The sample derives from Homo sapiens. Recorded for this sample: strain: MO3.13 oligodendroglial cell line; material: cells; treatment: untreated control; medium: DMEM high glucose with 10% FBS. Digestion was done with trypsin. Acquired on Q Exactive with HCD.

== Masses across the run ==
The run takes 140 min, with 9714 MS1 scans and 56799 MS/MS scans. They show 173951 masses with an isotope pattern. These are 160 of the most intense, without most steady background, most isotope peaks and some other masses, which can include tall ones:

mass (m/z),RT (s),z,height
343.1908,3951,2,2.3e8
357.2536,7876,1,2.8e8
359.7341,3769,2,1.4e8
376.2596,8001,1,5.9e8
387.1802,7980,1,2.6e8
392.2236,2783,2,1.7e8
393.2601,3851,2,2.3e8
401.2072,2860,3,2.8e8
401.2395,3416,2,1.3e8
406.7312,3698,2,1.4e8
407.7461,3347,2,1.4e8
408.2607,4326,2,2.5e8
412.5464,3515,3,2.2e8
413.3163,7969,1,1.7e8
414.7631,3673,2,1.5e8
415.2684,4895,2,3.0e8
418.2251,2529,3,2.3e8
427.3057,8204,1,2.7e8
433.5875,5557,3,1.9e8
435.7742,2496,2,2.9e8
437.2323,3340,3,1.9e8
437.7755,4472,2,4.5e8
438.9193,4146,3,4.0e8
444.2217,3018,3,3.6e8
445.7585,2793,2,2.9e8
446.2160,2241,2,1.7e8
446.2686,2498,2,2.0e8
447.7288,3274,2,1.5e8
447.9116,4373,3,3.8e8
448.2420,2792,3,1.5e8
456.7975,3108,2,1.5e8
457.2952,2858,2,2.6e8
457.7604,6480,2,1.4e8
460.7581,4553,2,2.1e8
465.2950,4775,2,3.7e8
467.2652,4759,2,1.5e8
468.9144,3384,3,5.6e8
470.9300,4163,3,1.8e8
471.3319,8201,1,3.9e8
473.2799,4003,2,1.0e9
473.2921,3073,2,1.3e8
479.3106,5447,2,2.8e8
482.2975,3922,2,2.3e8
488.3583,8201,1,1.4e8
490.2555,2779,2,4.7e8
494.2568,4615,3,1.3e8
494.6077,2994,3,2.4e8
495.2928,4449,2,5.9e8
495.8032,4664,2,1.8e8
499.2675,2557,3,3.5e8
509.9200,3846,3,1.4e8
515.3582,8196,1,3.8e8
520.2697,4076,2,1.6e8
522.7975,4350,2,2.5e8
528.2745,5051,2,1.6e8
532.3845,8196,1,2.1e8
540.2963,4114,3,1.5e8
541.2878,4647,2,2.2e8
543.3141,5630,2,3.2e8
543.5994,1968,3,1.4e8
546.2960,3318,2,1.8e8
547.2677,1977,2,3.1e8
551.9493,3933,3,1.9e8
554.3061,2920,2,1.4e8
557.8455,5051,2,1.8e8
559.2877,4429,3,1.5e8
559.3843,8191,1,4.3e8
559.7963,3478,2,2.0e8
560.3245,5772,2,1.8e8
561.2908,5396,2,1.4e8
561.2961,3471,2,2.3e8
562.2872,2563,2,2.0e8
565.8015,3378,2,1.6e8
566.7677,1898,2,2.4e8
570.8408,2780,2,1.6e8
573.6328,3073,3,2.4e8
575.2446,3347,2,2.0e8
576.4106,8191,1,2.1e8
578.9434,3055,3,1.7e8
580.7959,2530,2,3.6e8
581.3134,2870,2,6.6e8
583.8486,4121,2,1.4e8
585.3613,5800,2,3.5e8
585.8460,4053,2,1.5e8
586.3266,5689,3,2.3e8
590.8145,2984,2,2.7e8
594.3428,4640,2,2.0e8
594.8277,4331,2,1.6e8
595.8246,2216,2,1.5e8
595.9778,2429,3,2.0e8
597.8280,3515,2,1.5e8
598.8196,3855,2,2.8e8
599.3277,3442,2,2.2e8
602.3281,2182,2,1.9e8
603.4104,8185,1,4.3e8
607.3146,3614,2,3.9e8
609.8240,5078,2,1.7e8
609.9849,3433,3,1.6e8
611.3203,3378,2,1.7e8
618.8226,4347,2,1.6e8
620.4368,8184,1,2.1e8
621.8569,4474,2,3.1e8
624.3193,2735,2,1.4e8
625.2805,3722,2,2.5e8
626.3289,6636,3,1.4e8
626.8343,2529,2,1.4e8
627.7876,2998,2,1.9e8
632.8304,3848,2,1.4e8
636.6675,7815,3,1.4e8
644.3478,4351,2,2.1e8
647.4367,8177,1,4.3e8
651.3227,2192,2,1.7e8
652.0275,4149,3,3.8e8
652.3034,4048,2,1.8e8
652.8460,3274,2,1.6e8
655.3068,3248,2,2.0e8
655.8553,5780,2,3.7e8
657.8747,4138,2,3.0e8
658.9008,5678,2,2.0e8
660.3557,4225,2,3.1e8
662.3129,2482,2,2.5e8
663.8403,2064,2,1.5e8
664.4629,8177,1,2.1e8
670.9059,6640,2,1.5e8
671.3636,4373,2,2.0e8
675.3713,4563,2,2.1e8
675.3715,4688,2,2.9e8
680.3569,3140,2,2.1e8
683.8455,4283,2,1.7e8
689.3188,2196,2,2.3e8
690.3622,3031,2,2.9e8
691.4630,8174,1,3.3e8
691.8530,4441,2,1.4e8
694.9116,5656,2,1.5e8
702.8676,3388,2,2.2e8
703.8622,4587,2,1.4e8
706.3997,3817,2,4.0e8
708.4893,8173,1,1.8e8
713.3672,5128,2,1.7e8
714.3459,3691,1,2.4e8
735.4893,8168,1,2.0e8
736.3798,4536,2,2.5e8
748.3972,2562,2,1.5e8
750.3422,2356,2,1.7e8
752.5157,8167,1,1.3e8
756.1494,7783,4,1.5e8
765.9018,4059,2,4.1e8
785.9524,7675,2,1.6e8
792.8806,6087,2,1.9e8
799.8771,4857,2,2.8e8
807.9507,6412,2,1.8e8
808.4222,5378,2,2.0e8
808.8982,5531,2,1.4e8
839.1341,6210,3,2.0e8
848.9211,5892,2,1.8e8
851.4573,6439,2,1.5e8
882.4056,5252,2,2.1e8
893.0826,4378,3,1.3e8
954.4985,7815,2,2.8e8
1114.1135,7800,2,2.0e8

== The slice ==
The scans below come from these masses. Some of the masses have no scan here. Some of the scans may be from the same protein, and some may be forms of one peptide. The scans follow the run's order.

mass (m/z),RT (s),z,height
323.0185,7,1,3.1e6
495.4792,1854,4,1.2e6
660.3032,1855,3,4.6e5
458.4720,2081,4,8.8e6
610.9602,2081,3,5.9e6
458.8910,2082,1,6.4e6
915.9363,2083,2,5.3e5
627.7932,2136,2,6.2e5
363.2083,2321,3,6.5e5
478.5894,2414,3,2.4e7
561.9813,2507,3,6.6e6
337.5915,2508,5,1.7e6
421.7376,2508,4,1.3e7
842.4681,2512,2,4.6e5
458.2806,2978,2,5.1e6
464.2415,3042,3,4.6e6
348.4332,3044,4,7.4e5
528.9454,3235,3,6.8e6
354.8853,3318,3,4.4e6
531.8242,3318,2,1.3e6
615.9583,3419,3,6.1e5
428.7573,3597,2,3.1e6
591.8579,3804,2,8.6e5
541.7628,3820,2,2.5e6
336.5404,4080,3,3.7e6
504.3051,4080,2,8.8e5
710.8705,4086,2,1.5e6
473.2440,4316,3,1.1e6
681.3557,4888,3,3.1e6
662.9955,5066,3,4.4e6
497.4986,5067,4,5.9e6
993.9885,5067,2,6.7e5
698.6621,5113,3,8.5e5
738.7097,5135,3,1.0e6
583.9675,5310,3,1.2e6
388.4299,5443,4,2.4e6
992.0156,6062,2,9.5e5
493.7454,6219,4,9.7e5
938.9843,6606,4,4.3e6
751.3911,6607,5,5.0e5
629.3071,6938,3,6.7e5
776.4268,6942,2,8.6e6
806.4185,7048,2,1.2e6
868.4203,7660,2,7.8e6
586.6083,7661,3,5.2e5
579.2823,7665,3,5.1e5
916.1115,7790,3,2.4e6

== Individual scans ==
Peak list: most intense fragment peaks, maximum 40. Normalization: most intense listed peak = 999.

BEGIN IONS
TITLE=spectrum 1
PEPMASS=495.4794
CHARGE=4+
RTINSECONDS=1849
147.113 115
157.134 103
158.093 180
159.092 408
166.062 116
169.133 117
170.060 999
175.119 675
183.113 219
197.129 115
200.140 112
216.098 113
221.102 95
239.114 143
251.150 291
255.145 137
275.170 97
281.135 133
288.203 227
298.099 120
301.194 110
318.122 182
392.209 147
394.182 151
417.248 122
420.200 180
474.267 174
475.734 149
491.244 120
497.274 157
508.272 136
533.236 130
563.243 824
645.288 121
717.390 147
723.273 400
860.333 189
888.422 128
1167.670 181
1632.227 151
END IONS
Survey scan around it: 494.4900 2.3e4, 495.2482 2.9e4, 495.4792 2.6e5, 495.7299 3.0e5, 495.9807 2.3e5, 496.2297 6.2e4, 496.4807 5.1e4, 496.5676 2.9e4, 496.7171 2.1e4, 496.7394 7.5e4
Assignment: WLHAQQVQQHC(cam)PMC(cam)R (strong)
Identified fragments: y1 = 175.119, y4 = 563.243, y5 = 723.273, y6 = 860.333, b4 = 508.272, y1-NH3 = 158.093, y2-NH3 = 318.122, int. QQH = 394.182, immonium W = 159.092

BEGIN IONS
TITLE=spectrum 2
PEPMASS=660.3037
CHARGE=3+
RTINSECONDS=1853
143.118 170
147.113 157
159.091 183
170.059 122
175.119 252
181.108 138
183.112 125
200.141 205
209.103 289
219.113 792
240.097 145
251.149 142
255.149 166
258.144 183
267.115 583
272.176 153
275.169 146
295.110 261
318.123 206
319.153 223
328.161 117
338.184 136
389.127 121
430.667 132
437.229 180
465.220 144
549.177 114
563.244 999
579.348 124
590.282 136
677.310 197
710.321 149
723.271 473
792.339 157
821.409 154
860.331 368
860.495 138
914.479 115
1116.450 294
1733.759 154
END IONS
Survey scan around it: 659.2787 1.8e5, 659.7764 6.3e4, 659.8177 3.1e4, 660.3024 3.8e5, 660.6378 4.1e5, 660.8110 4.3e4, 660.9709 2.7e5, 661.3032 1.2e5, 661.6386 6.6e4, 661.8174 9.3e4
The same neutral mass as scan 1, at another charge and at about the same time. Shared peaks include scan 1's y1, y4, y5 and y6.
Assignment: WLHAQQVQQHC(cam)PMC(cam)R (strong)
Identified fragments: y1 = 175.119, y4 = 563.244, y5 = 723.271, y6 = 860.331, y6++ = 430.667, y8 = 1116.450, b3 = 437.229, y2-NH3 = 318.123, a2 = 272.176, int. AQQ = 328.161, int. HAQQ = 465.220, immonium W = 159.091

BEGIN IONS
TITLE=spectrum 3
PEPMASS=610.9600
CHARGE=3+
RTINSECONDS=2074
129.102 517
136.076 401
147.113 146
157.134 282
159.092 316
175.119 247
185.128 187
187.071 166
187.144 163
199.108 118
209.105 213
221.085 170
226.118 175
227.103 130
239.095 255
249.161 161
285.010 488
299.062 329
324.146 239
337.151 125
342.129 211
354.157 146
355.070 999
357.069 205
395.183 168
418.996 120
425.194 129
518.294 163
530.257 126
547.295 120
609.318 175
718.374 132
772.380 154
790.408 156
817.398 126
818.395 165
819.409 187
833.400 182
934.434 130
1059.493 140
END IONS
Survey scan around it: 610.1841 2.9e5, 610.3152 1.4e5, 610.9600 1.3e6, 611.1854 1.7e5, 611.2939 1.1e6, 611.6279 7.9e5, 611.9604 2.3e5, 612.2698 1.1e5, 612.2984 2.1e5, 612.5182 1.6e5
Assignment: LTWHAYPEDAENKEK (strong)
Identified fragments: y1 = 147.113, y4 = 518.294, y6 = 718.374, y7 = 833.400, y9 = 1059.493, y9++ = 530.257, b5 = 609.318, b6 = 772.380, y1-H2O = 129.102, a2 = 187.144, int. PED = 342.129, int. WHA = 395.183, int. TWH = 425.194, immonium Y = 136.076, immonium W = 159.092

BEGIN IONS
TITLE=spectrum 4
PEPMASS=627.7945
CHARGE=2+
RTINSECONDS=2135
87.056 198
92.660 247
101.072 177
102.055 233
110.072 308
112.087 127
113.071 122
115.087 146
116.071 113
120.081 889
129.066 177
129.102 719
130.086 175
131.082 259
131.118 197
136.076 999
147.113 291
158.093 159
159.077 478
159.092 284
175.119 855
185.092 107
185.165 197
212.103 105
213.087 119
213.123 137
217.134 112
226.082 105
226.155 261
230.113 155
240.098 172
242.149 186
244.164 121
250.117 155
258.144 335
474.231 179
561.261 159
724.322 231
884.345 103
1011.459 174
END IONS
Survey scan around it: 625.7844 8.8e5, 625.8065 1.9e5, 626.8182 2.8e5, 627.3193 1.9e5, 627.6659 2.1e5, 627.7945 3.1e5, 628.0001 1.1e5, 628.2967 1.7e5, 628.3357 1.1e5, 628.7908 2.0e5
Assignment: SAVLC(cam)YSPSDR (very strong)
Identified fragments: y1 = 175.119, y4 = 474.231, y5 = 561.261, y6 = 724.322, y7 = 884.345, b2 = 159.077, b3 = 258.144, y1-NH3 = 158.093, a2 = 131.082, immonium R-NH3 = 112.087, immonium Y = 136.076

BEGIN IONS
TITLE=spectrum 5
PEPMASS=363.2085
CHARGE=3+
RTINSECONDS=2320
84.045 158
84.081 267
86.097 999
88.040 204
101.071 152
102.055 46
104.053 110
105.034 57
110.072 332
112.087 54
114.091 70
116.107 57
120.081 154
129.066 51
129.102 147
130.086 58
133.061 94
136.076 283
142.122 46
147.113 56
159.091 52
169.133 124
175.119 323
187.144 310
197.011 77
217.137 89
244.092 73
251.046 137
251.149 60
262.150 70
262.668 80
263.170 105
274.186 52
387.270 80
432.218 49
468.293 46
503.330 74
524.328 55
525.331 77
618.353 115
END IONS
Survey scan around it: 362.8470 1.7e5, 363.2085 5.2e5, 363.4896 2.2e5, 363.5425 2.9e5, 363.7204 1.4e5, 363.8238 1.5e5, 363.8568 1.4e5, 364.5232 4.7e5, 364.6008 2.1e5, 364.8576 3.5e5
Assignment: DQIIDSLKR (very strong)
Identified fragments: y1 = 175.119, y4 = 503.330, y5 = 618.353, b2 = 244.092, a1 = 88.040, immonium Q-NH3 = 84.045, immonium K-NH3 = 84.081, immonium L/I = 86.097, immonium Q = 101.071, immonium R-NH3 = 112.087

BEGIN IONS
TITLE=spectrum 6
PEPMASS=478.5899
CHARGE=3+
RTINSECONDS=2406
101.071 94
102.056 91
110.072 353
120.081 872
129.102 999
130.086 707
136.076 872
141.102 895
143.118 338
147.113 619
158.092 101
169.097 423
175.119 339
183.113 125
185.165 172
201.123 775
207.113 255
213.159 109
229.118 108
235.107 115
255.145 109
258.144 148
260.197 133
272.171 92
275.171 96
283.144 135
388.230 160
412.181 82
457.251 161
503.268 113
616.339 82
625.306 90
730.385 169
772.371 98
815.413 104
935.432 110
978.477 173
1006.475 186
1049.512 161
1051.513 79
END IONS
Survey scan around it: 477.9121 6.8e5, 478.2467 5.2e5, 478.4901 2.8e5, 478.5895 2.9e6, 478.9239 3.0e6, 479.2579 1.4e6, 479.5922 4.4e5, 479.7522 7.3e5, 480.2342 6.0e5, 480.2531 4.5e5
Assignment: RRQYVDSDGPLK (strong)
Identified fragments: y1 = 147.113, y2 = 260.197, y6 = 616.339, y1-H2O = 129.102, y1-NH3 = 130.086, immonium Q = 101.071, immonium Y = 136.076

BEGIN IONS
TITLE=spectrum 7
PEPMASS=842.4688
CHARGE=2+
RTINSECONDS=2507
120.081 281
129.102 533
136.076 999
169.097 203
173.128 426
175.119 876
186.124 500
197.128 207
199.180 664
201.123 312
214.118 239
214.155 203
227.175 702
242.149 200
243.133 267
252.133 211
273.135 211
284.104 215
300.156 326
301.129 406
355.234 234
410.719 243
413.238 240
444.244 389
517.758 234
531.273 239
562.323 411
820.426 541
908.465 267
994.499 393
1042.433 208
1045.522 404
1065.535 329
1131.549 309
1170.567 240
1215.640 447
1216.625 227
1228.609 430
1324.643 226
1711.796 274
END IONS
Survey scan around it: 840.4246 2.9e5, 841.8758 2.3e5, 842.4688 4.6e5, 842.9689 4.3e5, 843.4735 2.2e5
Assignment: LLLEGISSTHAHHLR (strong)
Identified fragments: y1 = 175.119, y4 = 562.323, y9 = 1045.522, y11 = 1215.640, b2 = 227.175, a2 = 199.180, int. LEG = 300.156, int. LLEG = 413.238

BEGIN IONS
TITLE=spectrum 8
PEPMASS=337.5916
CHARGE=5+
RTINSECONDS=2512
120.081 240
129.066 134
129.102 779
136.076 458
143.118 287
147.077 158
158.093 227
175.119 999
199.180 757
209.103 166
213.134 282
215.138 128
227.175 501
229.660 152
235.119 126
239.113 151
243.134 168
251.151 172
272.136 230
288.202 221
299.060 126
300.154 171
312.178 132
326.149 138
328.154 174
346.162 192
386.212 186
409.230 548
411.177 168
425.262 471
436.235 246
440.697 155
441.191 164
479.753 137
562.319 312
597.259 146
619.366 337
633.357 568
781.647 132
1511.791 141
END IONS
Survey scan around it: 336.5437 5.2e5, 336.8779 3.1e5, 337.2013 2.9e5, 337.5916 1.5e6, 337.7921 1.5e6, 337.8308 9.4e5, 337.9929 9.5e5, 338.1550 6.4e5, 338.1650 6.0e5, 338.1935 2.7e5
The same neutral mass as scan 7, at another charge and at about the same time. The peaks in common include that scan's b2, y1 and y4.
Assignment: LLLEGISSTHAHHLR (very strong)
Identified fragments: y1 = 175.119, y2 = 288.202, y3 = 425.262, y3++ = 213.134, y4 = 562.319, y5 = 633.357, y7++ = 436.235, y8++ = 479.753, b2 = 227.175, y1-NH3 = 158.093, a2 = 199.180, int. HA = 209.103, int. LE-CO = 215.138, int. TH = 239.113, int. LE = 243.134, int. HL = 251.151, int. LEG = 300.154, int. HAH = 346.162

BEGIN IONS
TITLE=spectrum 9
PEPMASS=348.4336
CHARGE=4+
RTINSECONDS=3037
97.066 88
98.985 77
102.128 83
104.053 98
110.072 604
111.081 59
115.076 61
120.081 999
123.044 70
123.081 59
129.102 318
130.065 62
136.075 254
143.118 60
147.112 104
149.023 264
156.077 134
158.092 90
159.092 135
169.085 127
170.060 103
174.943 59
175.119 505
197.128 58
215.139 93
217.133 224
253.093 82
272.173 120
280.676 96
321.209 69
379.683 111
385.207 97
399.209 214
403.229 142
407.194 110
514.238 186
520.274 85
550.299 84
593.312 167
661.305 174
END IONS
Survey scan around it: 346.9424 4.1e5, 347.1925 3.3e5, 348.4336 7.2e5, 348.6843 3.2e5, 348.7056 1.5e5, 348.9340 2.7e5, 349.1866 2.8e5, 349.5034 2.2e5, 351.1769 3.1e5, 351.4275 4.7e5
Assignment: YKDILPFDHSR (very strong)
Identified fragments: y1 = 175.119, y3 = 399.209, y4 = 514.238, y5 = 661.305, y6++ = 379.683, b3 = 407.194, b4 = 520.274, y1-NH3 = 158.092, int. DH = 253.093, immonium H = 110.072, immonium F = 120.081, immonium Y = 136.075

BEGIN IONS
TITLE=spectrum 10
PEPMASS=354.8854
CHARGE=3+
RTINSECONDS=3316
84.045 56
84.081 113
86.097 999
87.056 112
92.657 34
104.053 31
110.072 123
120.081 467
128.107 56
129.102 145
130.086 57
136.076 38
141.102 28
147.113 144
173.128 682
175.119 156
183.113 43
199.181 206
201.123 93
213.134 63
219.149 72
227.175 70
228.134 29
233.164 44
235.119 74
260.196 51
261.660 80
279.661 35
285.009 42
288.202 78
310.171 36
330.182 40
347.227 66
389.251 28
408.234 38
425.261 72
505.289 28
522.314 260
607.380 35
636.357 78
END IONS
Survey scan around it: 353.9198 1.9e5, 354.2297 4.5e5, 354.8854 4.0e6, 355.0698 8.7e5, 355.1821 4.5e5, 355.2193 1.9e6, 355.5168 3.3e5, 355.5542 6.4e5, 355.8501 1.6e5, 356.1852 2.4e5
Assignment: SLLLNPHLR (very strong)
Identified fragments: y1 = 175.119, y2 = 288.202, y3 = 425.261, y3++ = 213.134, y4 = 522.314, y4++ = 261.660, y5 = 636.357, b2 = 201.123, y3-NH3 = 408.234, y4-NH3 = 505.289, y5-NH3++ = 310.171, b2-H2O = 183.113, a2 = 173.128, int. LL-CO = 199.181, int. LL = 227.175, int. LN = 228.134, int. PH = 235.119, immonium L/I = 86.097, immonium N = 87.056, immonium H = 110.072

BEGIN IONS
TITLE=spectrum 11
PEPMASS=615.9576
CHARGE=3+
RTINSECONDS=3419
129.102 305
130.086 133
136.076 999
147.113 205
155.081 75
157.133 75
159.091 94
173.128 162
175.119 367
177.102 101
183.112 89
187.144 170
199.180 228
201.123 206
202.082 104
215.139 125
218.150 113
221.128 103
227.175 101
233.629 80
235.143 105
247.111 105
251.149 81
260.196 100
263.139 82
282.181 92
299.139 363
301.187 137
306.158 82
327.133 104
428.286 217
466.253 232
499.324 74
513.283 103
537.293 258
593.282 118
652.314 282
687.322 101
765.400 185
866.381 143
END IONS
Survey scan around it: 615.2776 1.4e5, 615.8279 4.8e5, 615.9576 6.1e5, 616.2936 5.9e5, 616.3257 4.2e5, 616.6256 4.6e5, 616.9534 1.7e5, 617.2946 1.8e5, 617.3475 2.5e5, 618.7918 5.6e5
Assignment: VYIHPDSPASGETWMR (strong)
Identified fragments: y1 = 175.119, y2 = 306.158, y4 = 593.282, y7 = 866.381, b2 = 263.139, b4 = 513.283, a2 = 235.143, immonium Y = 136.076, immonium W = 159.091

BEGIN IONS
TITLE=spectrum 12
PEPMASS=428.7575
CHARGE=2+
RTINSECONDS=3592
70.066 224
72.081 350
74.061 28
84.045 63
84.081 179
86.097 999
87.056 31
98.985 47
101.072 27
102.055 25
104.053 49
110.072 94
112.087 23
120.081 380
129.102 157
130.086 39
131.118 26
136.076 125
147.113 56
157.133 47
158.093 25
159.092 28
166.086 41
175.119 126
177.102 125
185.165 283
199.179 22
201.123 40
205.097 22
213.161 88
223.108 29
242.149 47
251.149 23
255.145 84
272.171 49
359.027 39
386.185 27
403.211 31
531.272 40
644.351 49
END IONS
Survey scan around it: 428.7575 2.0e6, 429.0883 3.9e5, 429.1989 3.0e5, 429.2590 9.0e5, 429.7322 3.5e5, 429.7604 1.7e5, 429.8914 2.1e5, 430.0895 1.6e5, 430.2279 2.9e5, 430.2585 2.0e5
Assignment: LVLQMPR (very strong)
Identified fragments: y1 = 175.119, y2 = 272.171, y3 = 403.211, y4 = 531.272, y5 = 644.351, b2 = 213.161, y1-NH3 = 158.093, y2-NH3 = 255.145, y3-NH3 = 386.185, a2 = 185.165, int. LQ = 242.149, immonium P = 70.066, immonium V = 72.081, immonium Q-NH3 = 84.045, immonium L/I = 86.097, immonium Q = 101.072, immonium M = 104.053, immonium R-NH3 = 112.087

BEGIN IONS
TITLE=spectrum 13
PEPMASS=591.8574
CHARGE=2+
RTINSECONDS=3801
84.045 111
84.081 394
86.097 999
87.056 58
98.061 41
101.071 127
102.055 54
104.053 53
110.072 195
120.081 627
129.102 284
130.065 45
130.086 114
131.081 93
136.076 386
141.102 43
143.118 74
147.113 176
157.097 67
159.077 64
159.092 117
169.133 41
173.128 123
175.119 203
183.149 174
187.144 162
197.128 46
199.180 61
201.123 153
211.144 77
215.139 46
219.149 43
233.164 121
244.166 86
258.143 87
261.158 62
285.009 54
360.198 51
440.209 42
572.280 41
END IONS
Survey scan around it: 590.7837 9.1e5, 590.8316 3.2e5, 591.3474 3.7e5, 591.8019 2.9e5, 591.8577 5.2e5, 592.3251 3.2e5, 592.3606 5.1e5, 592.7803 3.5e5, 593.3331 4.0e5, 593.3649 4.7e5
Assignment: TLPILTTQAPK (strong)
Identified fragments: y1 = 147.113, y2 = 244.166, b2 = 215.139, y1-H2O = 129.102, y1-NH3 = 130.086, b2-H2O = 197.128, a2 = 187.144, immonium Q-NH3 = 84.045, immonium K-NH3 = 84.081, immonium L/I = 86.097, immonium Q = 101.071

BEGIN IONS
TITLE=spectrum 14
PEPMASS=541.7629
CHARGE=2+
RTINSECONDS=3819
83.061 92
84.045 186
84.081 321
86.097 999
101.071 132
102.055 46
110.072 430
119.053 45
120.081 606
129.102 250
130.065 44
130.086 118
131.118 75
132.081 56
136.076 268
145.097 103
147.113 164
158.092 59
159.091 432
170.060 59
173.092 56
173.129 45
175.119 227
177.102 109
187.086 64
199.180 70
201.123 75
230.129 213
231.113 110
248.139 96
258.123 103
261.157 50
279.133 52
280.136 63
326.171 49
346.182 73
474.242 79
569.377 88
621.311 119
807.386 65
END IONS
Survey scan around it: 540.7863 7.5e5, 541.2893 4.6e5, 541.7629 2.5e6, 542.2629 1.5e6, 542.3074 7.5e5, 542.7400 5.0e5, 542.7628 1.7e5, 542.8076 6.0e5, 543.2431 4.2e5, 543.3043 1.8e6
Assignment: QFWFQGNR (very strong)
Identified fragments: y1 = 175.119, y3 = 346.182, y4 = 474.242, y5 = 621.311, y6 = 807.386, y1-NH3 = 158.092, b2-H2O = 258.123, a1 = 101.071, a2 = 248.139, immonium Q-NH3 = 84.045, immonium F = 120.081, immonium W = 159.091

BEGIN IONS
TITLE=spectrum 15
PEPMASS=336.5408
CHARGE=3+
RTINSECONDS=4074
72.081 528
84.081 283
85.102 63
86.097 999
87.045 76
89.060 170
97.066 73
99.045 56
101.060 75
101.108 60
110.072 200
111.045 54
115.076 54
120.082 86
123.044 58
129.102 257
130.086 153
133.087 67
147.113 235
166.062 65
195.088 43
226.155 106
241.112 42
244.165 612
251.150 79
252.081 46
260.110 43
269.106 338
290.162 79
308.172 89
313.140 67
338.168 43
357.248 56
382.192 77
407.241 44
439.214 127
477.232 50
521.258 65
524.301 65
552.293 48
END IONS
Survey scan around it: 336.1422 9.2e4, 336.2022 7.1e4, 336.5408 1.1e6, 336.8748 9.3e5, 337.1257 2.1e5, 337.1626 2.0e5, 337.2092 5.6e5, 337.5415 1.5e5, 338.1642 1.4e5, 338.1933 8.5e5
Assignment: MHLGLVIPK (very strong)
Identified fragments: y1 = 147.113, y2 = 244.165, y3 = 357.248, b2 = 269.106, b3 = 382.192, b4 = 439.214, b5 = 552.293, y1-H2O = 129.102, y1-NH3 = 130.086, y2-H2O = 226.155, a2 = 241.112, a5 = 524.301, int. HL = 251.150, int. HLG = 308.172, immonium V = 72.081, immonium K-NH3 = 84.081, immonium L/I = 86.097, immonium K = 101.108, immonium H = 110.072

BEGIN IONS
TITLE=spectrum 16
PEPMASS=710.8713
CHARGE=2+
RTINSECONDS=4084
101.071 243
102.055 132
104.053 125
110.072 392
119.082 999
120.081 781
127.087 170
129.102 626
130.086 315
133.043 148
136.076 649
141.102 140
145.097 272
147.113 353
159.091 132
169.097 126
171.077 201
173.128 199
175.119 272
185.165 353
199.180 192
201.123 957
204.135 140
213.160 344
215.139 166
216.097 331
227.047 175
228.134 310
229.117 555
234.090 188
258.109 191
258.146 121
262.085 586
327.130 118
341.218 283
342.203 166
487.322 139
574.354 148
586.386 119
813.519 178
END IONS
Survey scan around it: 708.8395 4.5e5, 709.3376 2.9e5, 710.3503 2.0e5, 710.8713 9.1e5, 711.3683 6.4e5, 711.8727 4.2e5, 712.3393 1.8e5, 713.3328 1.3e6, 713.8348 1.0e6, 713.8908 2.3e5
Assignment: TC(cam)SQMAGVVQLVK (strong)
Identified fragments: y1 = 147.113, y4 = 487.322, y5 = 586.386, y8 = 813.519, b2 = 262.085, y1-H2O = 129.102, y1-NH3 = 130.086, a2 = 234.090, immonium Q = 101.071, immonium M = 104.053, immonium C(cam) = 133.043

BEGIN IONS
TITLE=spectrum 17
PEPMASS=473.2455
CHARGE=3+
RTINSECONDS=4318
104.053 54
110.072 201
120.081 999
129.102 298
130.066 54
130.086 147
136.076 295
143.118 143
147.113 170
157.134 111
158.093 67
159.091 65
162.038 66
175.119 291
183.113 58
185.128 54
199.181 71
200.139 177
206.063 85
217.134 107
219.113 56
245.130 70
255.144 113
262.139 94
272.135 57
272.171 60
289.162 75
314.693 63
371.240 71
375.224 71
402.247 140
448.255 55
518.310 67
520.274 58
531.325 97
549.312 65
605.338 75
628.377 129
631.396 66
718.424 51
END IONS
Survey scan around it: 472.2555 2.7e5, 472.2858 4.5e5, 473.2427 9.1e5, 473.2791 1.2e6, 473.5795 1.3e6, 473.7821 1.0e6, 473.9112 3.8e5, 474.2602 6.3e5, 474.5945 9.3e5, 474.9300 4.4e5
Assignment: unidentified

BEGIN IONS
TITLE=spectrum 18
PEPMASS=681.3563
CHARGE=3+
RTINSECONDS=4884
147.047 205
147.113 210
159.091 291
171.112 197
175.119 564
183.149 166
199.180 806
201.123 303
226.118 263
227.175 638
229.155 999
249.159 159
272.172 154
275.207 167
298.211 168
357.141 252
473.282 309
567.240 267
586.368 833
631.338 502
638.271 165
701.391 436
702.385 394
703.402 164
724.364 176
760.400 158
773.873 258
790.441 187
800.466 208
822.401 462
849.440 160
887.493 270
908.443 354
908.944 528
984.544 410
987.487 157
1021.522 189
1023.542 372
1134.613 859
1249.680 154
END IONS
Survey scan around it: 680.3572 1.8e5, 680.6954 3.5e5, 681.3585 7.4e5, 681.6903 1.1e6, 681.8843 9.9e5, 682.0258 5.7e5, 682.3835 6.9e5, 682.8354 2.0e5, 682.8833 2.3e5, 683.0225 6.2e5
Assignment: ILATPPQEDAPSVDIANIR and a sodium ion in place of a proton (+21.982 Da), position not fixed by the fragments (strong)
Identified fragments: y1 = 175.119, y4 = 473.282, y5 = 586.368, y6 = 701.391, y7 = 800.466, y8 = 887.493, y9 = 984.544, y14++ = 773.873, y15++ = 822.401, y17++ = 908.443, b2 = 227.175, b3 = 298.211, a2 = 199.180, p++ = 1021.522, int. PQ = 226.118, y17++ M+1 = 908.944

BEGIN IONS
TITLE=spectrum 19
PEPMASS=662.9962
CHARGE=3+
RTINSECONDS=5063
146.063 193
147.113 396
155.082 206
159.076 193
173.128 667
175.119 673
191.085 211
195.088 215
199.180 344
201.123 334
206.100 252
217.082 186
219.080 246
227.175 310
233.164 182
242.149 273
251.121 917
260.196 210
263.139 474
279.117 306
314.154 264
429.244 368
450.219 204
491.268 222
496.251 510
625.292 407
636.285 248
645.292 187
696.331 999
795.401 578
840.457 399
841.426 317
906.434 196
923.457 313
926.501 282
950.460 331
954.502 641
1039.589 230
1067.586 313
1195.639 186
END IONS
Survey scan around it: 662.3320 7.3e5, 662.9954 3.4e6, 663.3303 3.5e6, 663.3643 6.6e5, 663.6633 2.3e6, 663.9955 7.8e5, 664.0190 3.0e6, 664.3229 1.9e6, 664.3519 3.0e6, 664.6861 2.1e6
Assignment: MSIFGHSMGGHGALIC(cam)ALK (strong)
Identified fragments: y1 = 147.113, y2 = 260.196, y4 = 491.268, b2 = 219.080, b3-H2O = 314.154, a2 = 191.085

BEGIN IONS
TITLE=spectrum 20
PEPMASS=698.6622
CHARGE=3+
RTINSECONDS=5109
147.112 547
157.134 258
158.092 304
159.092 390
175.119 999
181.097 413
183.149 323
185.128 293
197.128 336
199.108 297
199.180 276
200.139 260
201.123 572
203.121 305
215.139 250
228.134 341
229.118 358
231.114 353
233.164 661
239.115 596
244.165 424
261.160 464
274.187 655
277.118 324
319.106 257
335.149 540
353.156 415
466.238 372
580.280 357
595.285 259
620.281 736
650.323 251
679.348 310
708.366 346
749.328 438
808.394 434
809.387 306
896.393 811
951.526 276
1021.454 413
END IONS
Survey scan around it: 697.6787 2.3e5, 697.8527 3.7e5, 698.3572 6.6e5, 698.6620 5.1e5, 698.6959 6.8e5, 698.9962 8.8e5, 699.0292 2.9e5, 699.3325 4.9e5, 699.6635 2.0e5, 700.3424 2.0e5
Assignment: THNLNVEYNIFEGVEC(cam)R (very strong)
Identified fragments: y1 = 175.119, y2 = 335.149, y5 = 620.281, y6 = 749.328, y7 = 896.393, b2 = 239.115, b3 = 353.156, b4 = 466.238, b5 = 580.280, b6 = 679.348, b7 = 808.394, y1-NH3 = 158.092

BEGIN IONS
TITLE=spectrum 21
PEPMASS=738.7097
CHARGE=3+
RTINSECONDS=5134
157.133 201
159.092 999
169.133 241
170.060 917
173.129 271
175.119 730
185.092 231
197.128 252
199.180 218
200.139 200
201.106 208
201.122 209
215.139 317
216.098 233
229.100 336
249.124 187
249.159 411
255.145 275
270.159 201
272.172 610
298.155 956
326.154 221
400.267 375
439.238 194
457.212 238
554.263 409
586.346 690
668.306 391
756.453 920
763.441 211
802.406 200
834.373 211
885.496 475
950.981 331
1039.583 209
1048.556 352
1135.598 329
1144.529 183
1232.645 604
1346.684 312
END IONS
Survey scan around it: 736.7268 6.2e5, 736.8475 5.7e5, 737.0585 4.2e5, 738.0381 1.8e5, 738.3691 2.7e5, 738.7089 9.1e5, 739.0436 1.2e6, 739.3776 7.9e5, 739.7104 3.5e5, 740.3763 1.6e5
Assignment: WKPPMIDNPSYQ(deam)GIWKPR (very strong)
Identified fragments: y1 = 175.119, y2 = 272.172, y3 = 400.267, y4 = 586.346, y6 = 756.453, y7 = 885.496, y8 = 1048.556, y9 = 1135.598, y10 = 1232.645, y11 = 1346.684, b4++ = 255.145, b2-NH3 = 298.155, int. PS = 185.092, int. PM-CO = 201.106, int. PM = 229.100, int. PPM = 326.154, int. PPMI = 439.238, int. PMID = 457.212, int. PPMID = 554.263, int. PPMIDN = 668.306, immonium W = 159.092

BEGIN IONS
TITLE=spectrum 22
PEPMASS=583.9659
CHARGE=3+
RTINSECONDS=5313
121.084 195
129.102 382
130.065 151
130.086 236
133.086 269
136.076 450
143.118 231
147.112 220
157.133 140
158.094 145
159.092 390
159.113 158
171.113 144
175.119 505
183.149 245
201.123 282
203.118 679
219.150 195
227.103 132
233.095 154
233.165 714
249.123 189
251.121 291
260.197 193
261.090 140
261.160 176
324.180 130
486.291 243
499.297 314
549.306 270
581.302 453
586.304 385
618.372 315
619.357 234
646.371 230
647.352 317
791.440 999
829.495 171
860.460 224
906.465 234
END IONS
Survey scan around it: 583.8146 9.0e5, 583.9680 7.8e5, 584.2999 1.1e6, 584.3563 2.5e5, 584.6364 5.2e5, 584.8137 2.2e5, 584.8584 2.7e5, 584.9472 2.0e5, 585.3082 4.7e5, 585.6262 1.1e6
Assignment: FMEFVSVSVTHPELK (weak)
Identified fragments: y1 = 147.112, y2 = 260.197, y4 = 486.291, y1-H2O = 129.102, y1-NH3 = 130.086, a2 = 251.121

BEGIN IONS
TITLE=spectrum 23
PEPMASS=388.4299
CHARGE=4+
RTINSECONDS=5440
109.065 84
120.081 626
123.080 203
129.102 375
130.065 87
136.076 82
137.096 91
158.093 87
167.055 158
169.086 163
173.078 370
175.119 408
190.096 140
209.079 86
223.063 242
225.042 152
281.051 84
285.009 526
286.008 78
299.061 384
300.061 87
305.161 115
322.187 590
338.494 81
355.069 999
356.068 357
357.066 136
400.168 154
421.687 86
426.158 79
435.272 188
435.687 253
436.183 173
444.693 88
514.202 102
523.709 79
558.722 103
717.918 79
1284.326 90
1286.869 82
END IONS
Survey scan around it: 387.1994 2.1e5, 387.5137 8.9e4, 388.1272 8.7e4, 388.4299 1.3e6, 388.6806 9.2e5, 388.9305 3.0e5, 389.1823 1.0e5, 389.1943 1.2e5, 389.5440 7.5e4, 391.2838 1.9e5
Assignment: AKFEELNMDLFR, carrying a calcium ion in place of two protons (+37.947 Da) at an undetermined site (weak)
Identified fragments: y1 = 175.119, y2 = 322.187, y3 = 435.272, b4 = 514.202, b7++ = 435.687, b9++ = 558.722, y1-NH3 = 158.093, y2-NH3 = 305.161, immonium F = 120.081

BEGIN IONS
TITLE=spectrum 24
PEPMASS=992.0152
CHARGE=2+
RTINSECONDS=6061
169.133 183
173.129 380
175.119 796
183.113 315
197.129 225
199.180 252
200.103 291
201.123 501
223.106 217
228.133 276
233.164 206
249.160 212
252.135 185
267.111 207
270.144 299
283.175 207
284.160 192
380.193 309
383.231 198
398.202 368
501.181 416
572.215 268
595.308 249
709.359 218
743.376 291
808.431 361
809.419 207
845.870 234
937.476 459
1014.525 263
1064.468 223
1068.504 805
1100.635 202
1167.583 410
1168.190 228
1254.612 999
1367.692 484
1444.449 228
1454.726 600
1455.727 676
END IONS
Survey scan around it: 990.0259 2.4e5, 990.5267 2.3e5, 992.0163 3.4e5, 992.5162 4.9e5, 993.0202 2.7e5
Assignment: LGGTSLSLSVMEVNSGIYR (very strong)
Identified fragments: y1 = 175.119, y5 = 595.308, y6 = 709.359, y7 = 808.431, y8 = 937.476, y9 = 1068.504, y10 = 1167.583, y11 = 1254.612, y12 = 1367.692, y13 = 1454.726, b3 = 228.133, b5-H2O = 398.202, int. SL-CO = 173.129, int. SL-H2O = 183.113, int. SL = 201.123, y13 M+1 = 1455.727

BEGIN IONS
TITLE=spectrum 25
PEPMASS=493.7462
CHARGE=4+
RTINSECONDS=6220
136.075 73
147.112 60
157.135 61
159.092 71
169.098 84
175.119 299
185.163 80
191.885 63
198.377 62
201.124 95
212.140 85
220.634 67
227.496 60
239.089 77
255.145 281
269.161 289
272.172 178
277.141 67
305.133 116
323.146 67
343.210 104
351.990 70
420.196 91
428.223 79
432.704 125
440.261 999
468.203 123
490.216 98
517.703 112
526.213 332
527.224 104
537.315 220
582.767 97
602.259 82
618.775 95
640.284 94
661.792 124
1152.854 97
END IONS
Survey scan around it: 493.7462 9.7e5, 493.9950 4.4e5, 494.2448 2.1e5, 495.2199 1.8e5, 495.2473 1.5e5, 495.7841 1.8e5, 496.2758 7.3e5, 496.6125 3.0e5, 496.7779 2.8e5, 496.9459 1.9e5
Assignment: DNHLLGTFDLTGIPPAPR, carrying a potassium ion in place of a proton (+37.956 Da) at an undetermined site (weak)
Identified fragments: y1 = 175.119, y2 = 272.172, y3 = 343.210, y4 = 440.261, y4++ = 220.634, y5 = 537.315, y5++ = 269.161, b9++ = 526.213, b12++ = 661.792, y2-NH3 = 255.145, b9-NH3++ = 517.703, int. PA = 169.098

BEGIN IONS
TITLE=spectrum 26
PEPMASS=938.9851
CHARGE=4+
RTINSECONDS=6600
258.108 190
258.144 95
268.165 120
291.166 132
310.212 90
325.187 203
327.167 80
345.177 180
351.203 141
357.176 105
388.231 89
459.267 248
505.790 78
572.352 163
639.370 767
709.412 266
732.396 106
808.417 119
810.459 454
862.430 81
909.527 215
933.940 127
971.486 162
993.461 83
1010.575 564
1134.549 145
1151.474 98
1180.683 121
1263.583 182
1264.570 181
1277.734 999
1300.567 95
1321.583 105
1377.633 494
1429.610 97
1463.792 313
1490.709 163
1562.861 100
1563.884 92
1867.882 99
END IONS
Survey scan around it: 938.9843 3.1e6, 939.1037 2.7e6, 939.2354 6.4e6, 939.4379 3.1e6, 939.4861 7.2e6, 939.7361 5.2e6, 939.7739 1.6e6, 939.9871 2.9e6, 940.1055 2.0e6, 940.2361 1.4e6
Assignment: ILTVEDHYYEGGIGEAVSSAVVGEPGITVTHLAVNR (strong)
Identified fragments: y3 = 388.231, y4 = 459.267, y5 = 572.352, y6 = 709.412, y7 = 810.459, y8 = 909.527, y9 = 1010.575, y9++ = 505.790, y11 = 1180.683, y12 = 1277.734, y12++ = 639.370, y14 = 1463.792, y14++ = 732.396, y15 = 1562.861, b7 = 808.417, b8 = 971.486, b9 = 1134.549, b10 = 1263.583, b12 = 1377.633, b13 = 1490.709, b3-H2O = 310.212, int. GEA = 258.108, int. AVS = 258.144, int. PGI = 268.165, int. AVSS = 345.177, int. EGGI = 357.176

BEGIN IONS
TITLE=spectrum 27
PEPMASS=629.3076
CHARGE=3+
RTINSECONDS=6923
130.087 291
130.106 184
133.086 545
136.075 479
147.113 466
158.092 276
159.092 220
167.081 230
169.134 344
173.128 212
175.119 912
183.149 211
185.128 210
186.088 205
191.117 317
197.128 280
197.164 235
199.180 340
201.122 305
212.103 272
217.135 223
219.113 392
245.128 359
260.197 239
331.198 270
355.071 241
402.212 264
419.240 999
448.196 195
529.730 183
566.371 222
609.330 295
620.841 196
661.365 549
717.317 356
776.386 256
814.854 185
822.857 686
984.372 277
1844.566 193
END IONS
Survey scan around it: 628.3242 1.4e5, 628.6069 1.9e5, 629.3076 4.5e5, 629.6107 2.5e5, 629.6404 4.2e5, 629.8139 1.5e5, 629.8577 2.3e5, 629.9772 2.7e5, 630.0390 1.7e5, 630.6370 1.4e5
Assignment: KIPNPDFFEDLEPFR and a sodium ion in place of a proton (+21.982 Da), position not fixed by the fragments (weak)
Identified fragments: y1 = 175.119, y3 = 419.240, y5 = 661.365, y6 = 776.386, y11++ = 717.317, y13++ = 822.857, y1-NH3 = 158.092, y3-NH3 = 402.212

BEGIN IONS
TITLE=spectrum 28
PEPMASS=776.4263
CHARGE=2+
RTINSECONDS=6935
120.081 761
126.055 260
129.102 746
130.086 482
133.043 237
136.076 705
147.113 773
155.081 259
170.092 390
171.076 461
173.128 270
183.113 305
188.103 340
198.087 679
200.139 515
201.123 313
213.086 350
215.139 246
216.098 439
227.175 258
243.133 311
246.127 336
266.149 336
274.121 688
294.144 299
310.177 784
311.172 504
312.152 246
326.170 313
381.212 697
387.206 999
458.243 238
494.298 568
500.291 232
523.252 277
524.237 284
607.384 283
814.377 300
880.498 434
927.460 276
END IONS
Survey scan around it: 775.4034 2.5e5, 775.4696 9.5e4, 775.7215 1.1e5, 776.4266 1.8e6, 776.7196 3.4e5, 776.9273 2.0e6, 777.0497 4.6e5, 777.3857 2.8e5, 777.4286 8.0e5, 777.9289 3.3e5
Assignment: QSLETIC(cam)LLLAYK (very strong)
Identified fragments: y1 = 147.113, y2 = 310.177, y3 = 381.212, y4 = 494.298, y5 = 607.384, y7 = 880.498, b2 = 216.098, y1-H2O = 129.102, y1-NH3 = 130.086, b2-H2O = 198.087, b3-H2O = 311.172, b3-NH3 = 312.152, b7-H2O = 814.377, b8-H2O = 927.460, a2 = 188.103, int. SL-CO = 173.128, int. SL-H2O = 183.113, int. SL = 201.123, int. TI = 215.139, int. LL = 227.175, int. LE = 243.133, int. IC(cam)-CO = 246.127, int. IC(cam) = 274.121, int. IC(cam)L = 387.206, int. IC(cam)LL = 500.291, immonium C(cam) = 133.043, immonium Y = 136.076

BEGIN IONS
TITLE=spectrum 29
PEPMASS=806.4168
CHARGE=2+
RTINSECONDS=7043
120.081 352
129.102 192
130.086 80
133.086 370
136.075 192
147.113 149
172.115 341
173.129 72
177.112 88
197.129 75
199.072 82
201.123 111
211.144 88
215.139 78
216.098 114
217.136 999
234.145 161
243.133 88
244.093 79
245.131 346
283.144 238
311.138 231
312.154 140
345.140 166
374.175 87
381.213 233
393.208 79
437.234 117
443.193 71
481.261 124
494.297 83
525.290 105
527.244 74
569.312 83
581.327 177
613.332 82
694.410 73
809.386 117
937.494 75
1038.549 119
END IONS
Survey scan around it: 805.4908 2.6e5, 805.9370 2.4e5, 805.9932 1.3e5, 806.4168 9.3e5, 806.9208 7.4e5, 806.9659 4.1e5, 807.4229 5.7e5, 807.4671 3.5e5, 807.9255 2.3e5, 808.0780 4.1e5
Assignment: MLESITNELSLFSK (very strong)
Identified fragments: y1 = 147.113, y2 = 234.145, y3 = 381.213, y4 = 494.297, y5 = 581.327, y6 = 694.410, y8 = 937.494, y9 = 1038.549, b2 = 245.131, b3 = 374.175, y1-H2O = 129.102, y1-NH3 = 130.086, b4-H2O = 443.193, a2 = 217.136, int. SI-CO = 173.129, int. IT-H2O = 197.129, int. SI = 201.123, int. IT = 215.139, int. TN = 216.098, int. LE = 243.133, int. NE = 244.093, int. TNE = 345.140, immonium F = 120.081

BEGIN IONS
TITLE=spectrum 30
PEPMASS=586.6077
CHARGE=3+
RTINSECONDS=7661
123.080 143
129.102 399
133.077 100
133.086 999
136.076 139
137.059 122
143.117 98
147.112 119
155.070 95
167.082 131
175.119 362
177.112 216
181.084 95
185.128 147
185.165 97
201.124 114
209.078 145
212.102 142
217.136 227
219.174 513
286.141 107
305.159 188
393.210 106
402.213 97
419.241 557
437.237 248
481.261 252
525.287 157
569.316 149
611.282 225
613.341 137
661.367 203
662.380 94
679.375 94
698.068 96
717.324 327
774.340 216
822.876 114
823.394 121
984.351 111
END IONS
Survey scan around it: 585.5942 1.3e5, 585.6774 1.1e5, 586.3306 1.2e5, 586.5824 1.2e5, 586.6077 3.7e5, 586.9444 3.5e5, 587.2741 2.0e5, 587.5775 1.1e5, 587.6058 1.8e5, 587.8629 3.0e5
Assignment: IPNPDFFEDLEPFR with a sodium ion in place of a proton (+21.982 Da) (unlocalised) (strong)
Identified fragments: y1 = 175.119, y3 = 419.241, y5 = 661.367, y9++ = 611.282, y11++ = 717.324, y12++ = 774.340, y13++ = 822.876, y2-NH3 = 305.159, y3-NH3 = 402.213

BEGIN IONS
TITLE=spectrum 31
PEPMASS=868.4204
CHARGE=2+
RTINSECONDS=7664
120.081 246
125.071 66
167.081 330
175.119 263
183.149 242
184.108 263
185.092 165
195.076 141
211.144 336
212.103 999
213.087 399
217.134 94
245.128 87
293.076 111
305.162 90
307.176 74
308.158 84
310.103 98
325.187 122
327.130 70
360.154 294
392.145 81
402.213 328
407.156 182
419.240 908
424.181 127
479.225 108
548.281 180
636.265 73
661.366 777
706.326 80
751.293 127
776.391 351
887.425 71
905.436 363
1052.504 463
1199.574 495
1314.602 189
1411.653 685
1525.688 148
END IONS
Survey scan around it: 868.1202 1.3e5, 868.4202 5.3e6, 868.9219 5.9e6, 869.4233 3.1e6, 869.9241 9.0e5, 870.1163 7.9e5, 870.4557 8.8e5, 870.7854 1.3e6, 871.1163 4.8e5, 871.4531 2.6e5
Against scan 30, this peptide measures about 21.98 Da lighter. Recurring here: scan 30's y1, y3 and y5. Moved by the same mass, divided by the ion's charge: that scan's y11++ to 706.326.
Assignment: IPNPDFFEDLEPFR (very strong)
Identified fragments: y1 = 175.119, y3 = 419.240, y4 = 548.281, y5 = 661.366, y6 = 776.391, y7 = 905.436, y8 = 1052.504, y9 = 1199.574, y10 = 1314.602, y11 = 1411.653, y11++ = 706.326, y12 = 1525.688, b2 = 211.144, b3 = 325.187, y2-NH3 = 305.162, y3-NH3 = 402.213, y7-H2O = 887.425, b3-H2O = 307.176, b3-NH3 = 308.158, a2 = 183.149, int. PN-CO = 184.108, int. PD-CO = 185.092, int. PN = 212.103, int. PD = 213.087, int. PF-CO = 217.134, int. PF = 245.128, int. NPD = 327.130, int. PDF = 360.154, int. FED = 392.145, int. PNPD = 424.181, int. PDFFE = 636.265, int. PDFFED = 751.293, immonium F = 120.081

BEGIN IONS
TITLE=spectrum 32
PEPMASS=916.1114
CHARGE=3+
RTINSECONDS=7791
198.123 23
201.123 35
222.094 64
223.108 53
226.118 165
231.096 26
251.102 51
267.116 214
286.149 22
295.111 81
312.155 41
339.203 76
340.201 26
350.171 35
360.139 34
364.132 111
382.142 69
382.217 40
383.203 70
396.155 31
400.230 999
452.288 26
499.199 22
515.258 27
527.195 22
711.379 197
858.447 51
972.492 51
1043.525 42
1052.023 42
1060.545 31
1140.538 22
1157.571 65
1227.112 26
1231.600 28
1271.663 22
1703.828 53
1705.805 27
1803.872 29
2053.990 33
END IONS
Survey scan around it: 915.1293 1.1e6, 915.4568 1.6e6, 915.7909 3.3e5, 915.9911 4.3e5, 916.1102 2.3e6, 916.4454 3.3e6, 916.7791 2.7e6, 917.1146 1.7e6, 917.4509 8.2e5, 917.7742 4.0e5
Assignment: MYSYVTEELPQLINANFPVDPQR with a sodium ion in place of a proton (+21.982 Da); the site is not settled (weak)
Identified fragments: y3 = 400.230, y4 = 515.258, y6 = 711.379, y7 = 858.447, y8 = 972.492, y9 = 1043.525, y10 = 1157.571, y18++ = 1052.023, b2 = 295.111, b3 = 382.142, y2-NH3 = 286.149, y3-H2O = 382.217, y3-NH3 = 383.203, y10-NH3 = 1140.538, b3-H2O = 364.132, b4-H2O = 527.195, a2 = 267.116, int. PQ-CO = 198.123, int. VT = 201.123, int. YS-CO = 223.108, int. PQ = 226.118, int. YS = 251.102, int. PVD = 312.155, int. LPQ = 339.203, int. SYV = 350.171, int. LPQL = 452.288

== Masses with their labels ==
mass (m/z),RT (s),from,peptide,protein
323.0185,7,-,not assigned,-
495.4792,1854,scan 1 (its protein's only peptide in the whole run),WLHAQQVQQHC(cam)PMC(cam)R,ANAPC11 (rests on one peptide)
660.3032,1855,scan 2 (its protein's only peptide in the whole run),WLHAQQVQQHC(cam)PMC(cam)R,ANAPC11 (rests on one peptide)
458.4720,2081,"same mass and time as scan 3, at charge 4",LTWHAYPEDAENKEK,CBX5
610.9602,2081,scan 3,LTWHAYPEDAENKEK,CBX5
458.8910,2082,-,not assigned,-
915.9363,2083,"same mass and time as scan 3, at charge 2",LTWHAYPEDAENKEK,CBX5
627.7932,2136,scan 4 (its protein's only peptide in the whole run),SAVLC(cam)YSPSDR,ANKLE2 (rests on one peptide)
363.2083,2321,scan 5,DQIIDSLKR,SCYL2
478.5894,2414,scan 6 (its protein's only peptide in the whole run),RRQYVDSDGPLK,TAF5L (rests on one peptide)
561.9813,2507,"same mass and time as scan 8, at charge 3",LLLEGISSTHAHHLR,SH3GLB1
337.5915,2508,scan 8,LLLEGISSTHAHHLR,SH3GLB1
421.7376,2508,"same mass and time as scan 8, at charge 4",LLLEGISSTHAHHLR,SH3GLB1
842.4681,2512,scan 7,LLLEGISSTHAHHLR,SH3GLB1
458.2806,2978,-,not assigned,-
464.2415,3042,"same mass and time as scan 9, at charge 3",YKDILPFDHSR,PTPN12
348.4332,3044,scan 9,YKDILPFDHSR,PTPN12
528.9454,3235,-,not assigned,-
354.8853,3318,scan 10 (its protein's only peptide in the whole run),SLLLNPHLR,ZNHIT3 (rests on one peptide)
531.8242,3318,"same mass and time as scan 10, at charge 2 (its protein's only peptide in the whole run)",SLLLNPHLR,ZNHIT3 (rests on one peptide)
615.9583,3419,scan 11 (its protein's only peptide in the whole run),VYIHPDSPASGETWMR,TBX18 (rests on one peptide)
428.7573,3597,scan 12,LVLQMPR,ELP1
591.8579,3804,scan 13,TLPILTTQAPK,COL12A1
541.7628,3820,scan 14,QFWFQGNR,FTO
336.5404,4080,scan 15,MHLGLVIPK,ASPH
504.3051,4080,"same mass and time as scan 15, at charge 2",MHLGLVIPK,ASPH
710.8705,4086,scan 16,TC(cam)SQMAGVVQLVK,CCDC51
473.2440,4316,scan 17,not assigned,-
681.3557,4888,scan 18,ILATPPQEDAPSVDIANIR with a sodium ion in place of a proton (+21.982 Da); the site is not settled,TKT
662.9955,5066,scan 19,MSIFGHSMGGHGALIC(cam)ALK,ESD
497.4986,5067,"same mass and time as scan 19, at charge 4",MSIFGHSMGGHGALIC(cam)ALK,ESD
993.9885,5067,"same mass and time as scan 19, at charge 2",MSIFGHSMGGHGALIC(cam)ALK,ESD
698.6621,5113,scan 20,THNLNVEYNIFEGVEC(cam)R,DPYSL4
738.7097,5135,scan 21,WKPPMIDNPSYQ(deam)GIWKPR,CANX
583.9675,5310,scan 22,FMEFVSVSVTHPELK (uncertain),"ERAP1, if the peptide is right"
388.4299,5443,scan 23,AKFEELNMDLFR with a calcium ion in place of two protons (+37.947 Da); the site is not settled (only a guess),"HSPA5, if the peptide is right"
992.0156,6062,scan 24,LGGTSLSLSVMEVNSGIYR,HSPA14
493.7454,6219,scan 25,DNHLLGTFDLTGIPPAPR with a potassium ion in place of a proton (+37.956 Da); the site is not settled (only a guess),"HSPA5, if the peptide is right"
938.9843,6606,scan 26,ILTVEDHYYEGGIGEAVSSAVVGEPGITVTHLAVNR,TKT
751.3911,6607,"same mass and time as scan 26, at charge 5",ILTVEDHYYEGGIGEAVSSAVVGEPGITVTHLAVNR,TKT
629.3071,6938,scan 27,"KIPNPDFFEDLEPFR, carrying a sodium ion in place of a proton (+21.982 Da) at an undetermined site (only a guess)","CANX, if the peptide is right"
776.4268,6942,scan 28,QSLETIC(cam)LLLAYK,PPP1CA (or a close relative)
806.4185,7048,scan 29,MLESITNELSLFSK,EDC3
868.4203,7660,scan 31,IPNPDFFEDLEPFR,CANX
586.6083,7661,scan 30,IPNPDFFEDLEPFR with a sodium ion in place of a proton (+21.982 Da); the site is not settled,CANX
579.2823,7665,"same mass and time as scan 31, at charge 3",IPNPDFFEDLEPFR,CANX
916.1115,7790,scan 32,MYSYVTEELPQLINANFPVDPQR with a sodium ion in place of a proton (+21.982 Da); the site is not settled (only a guess),"ESD, if the peptide is right"

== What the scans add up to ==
- Scans 18 and 26: 2 peptides of Transketolase (TKT, P29401). These scans cover residues 284-302 and 556-591 of its 623 residues.
- Scans 21, 30 and 31: 2 peptides of Calnexin (CANX, P27824). These scans cover residues 383-400 and 402-415 of its 592 residues. Scan 27 may belong here too.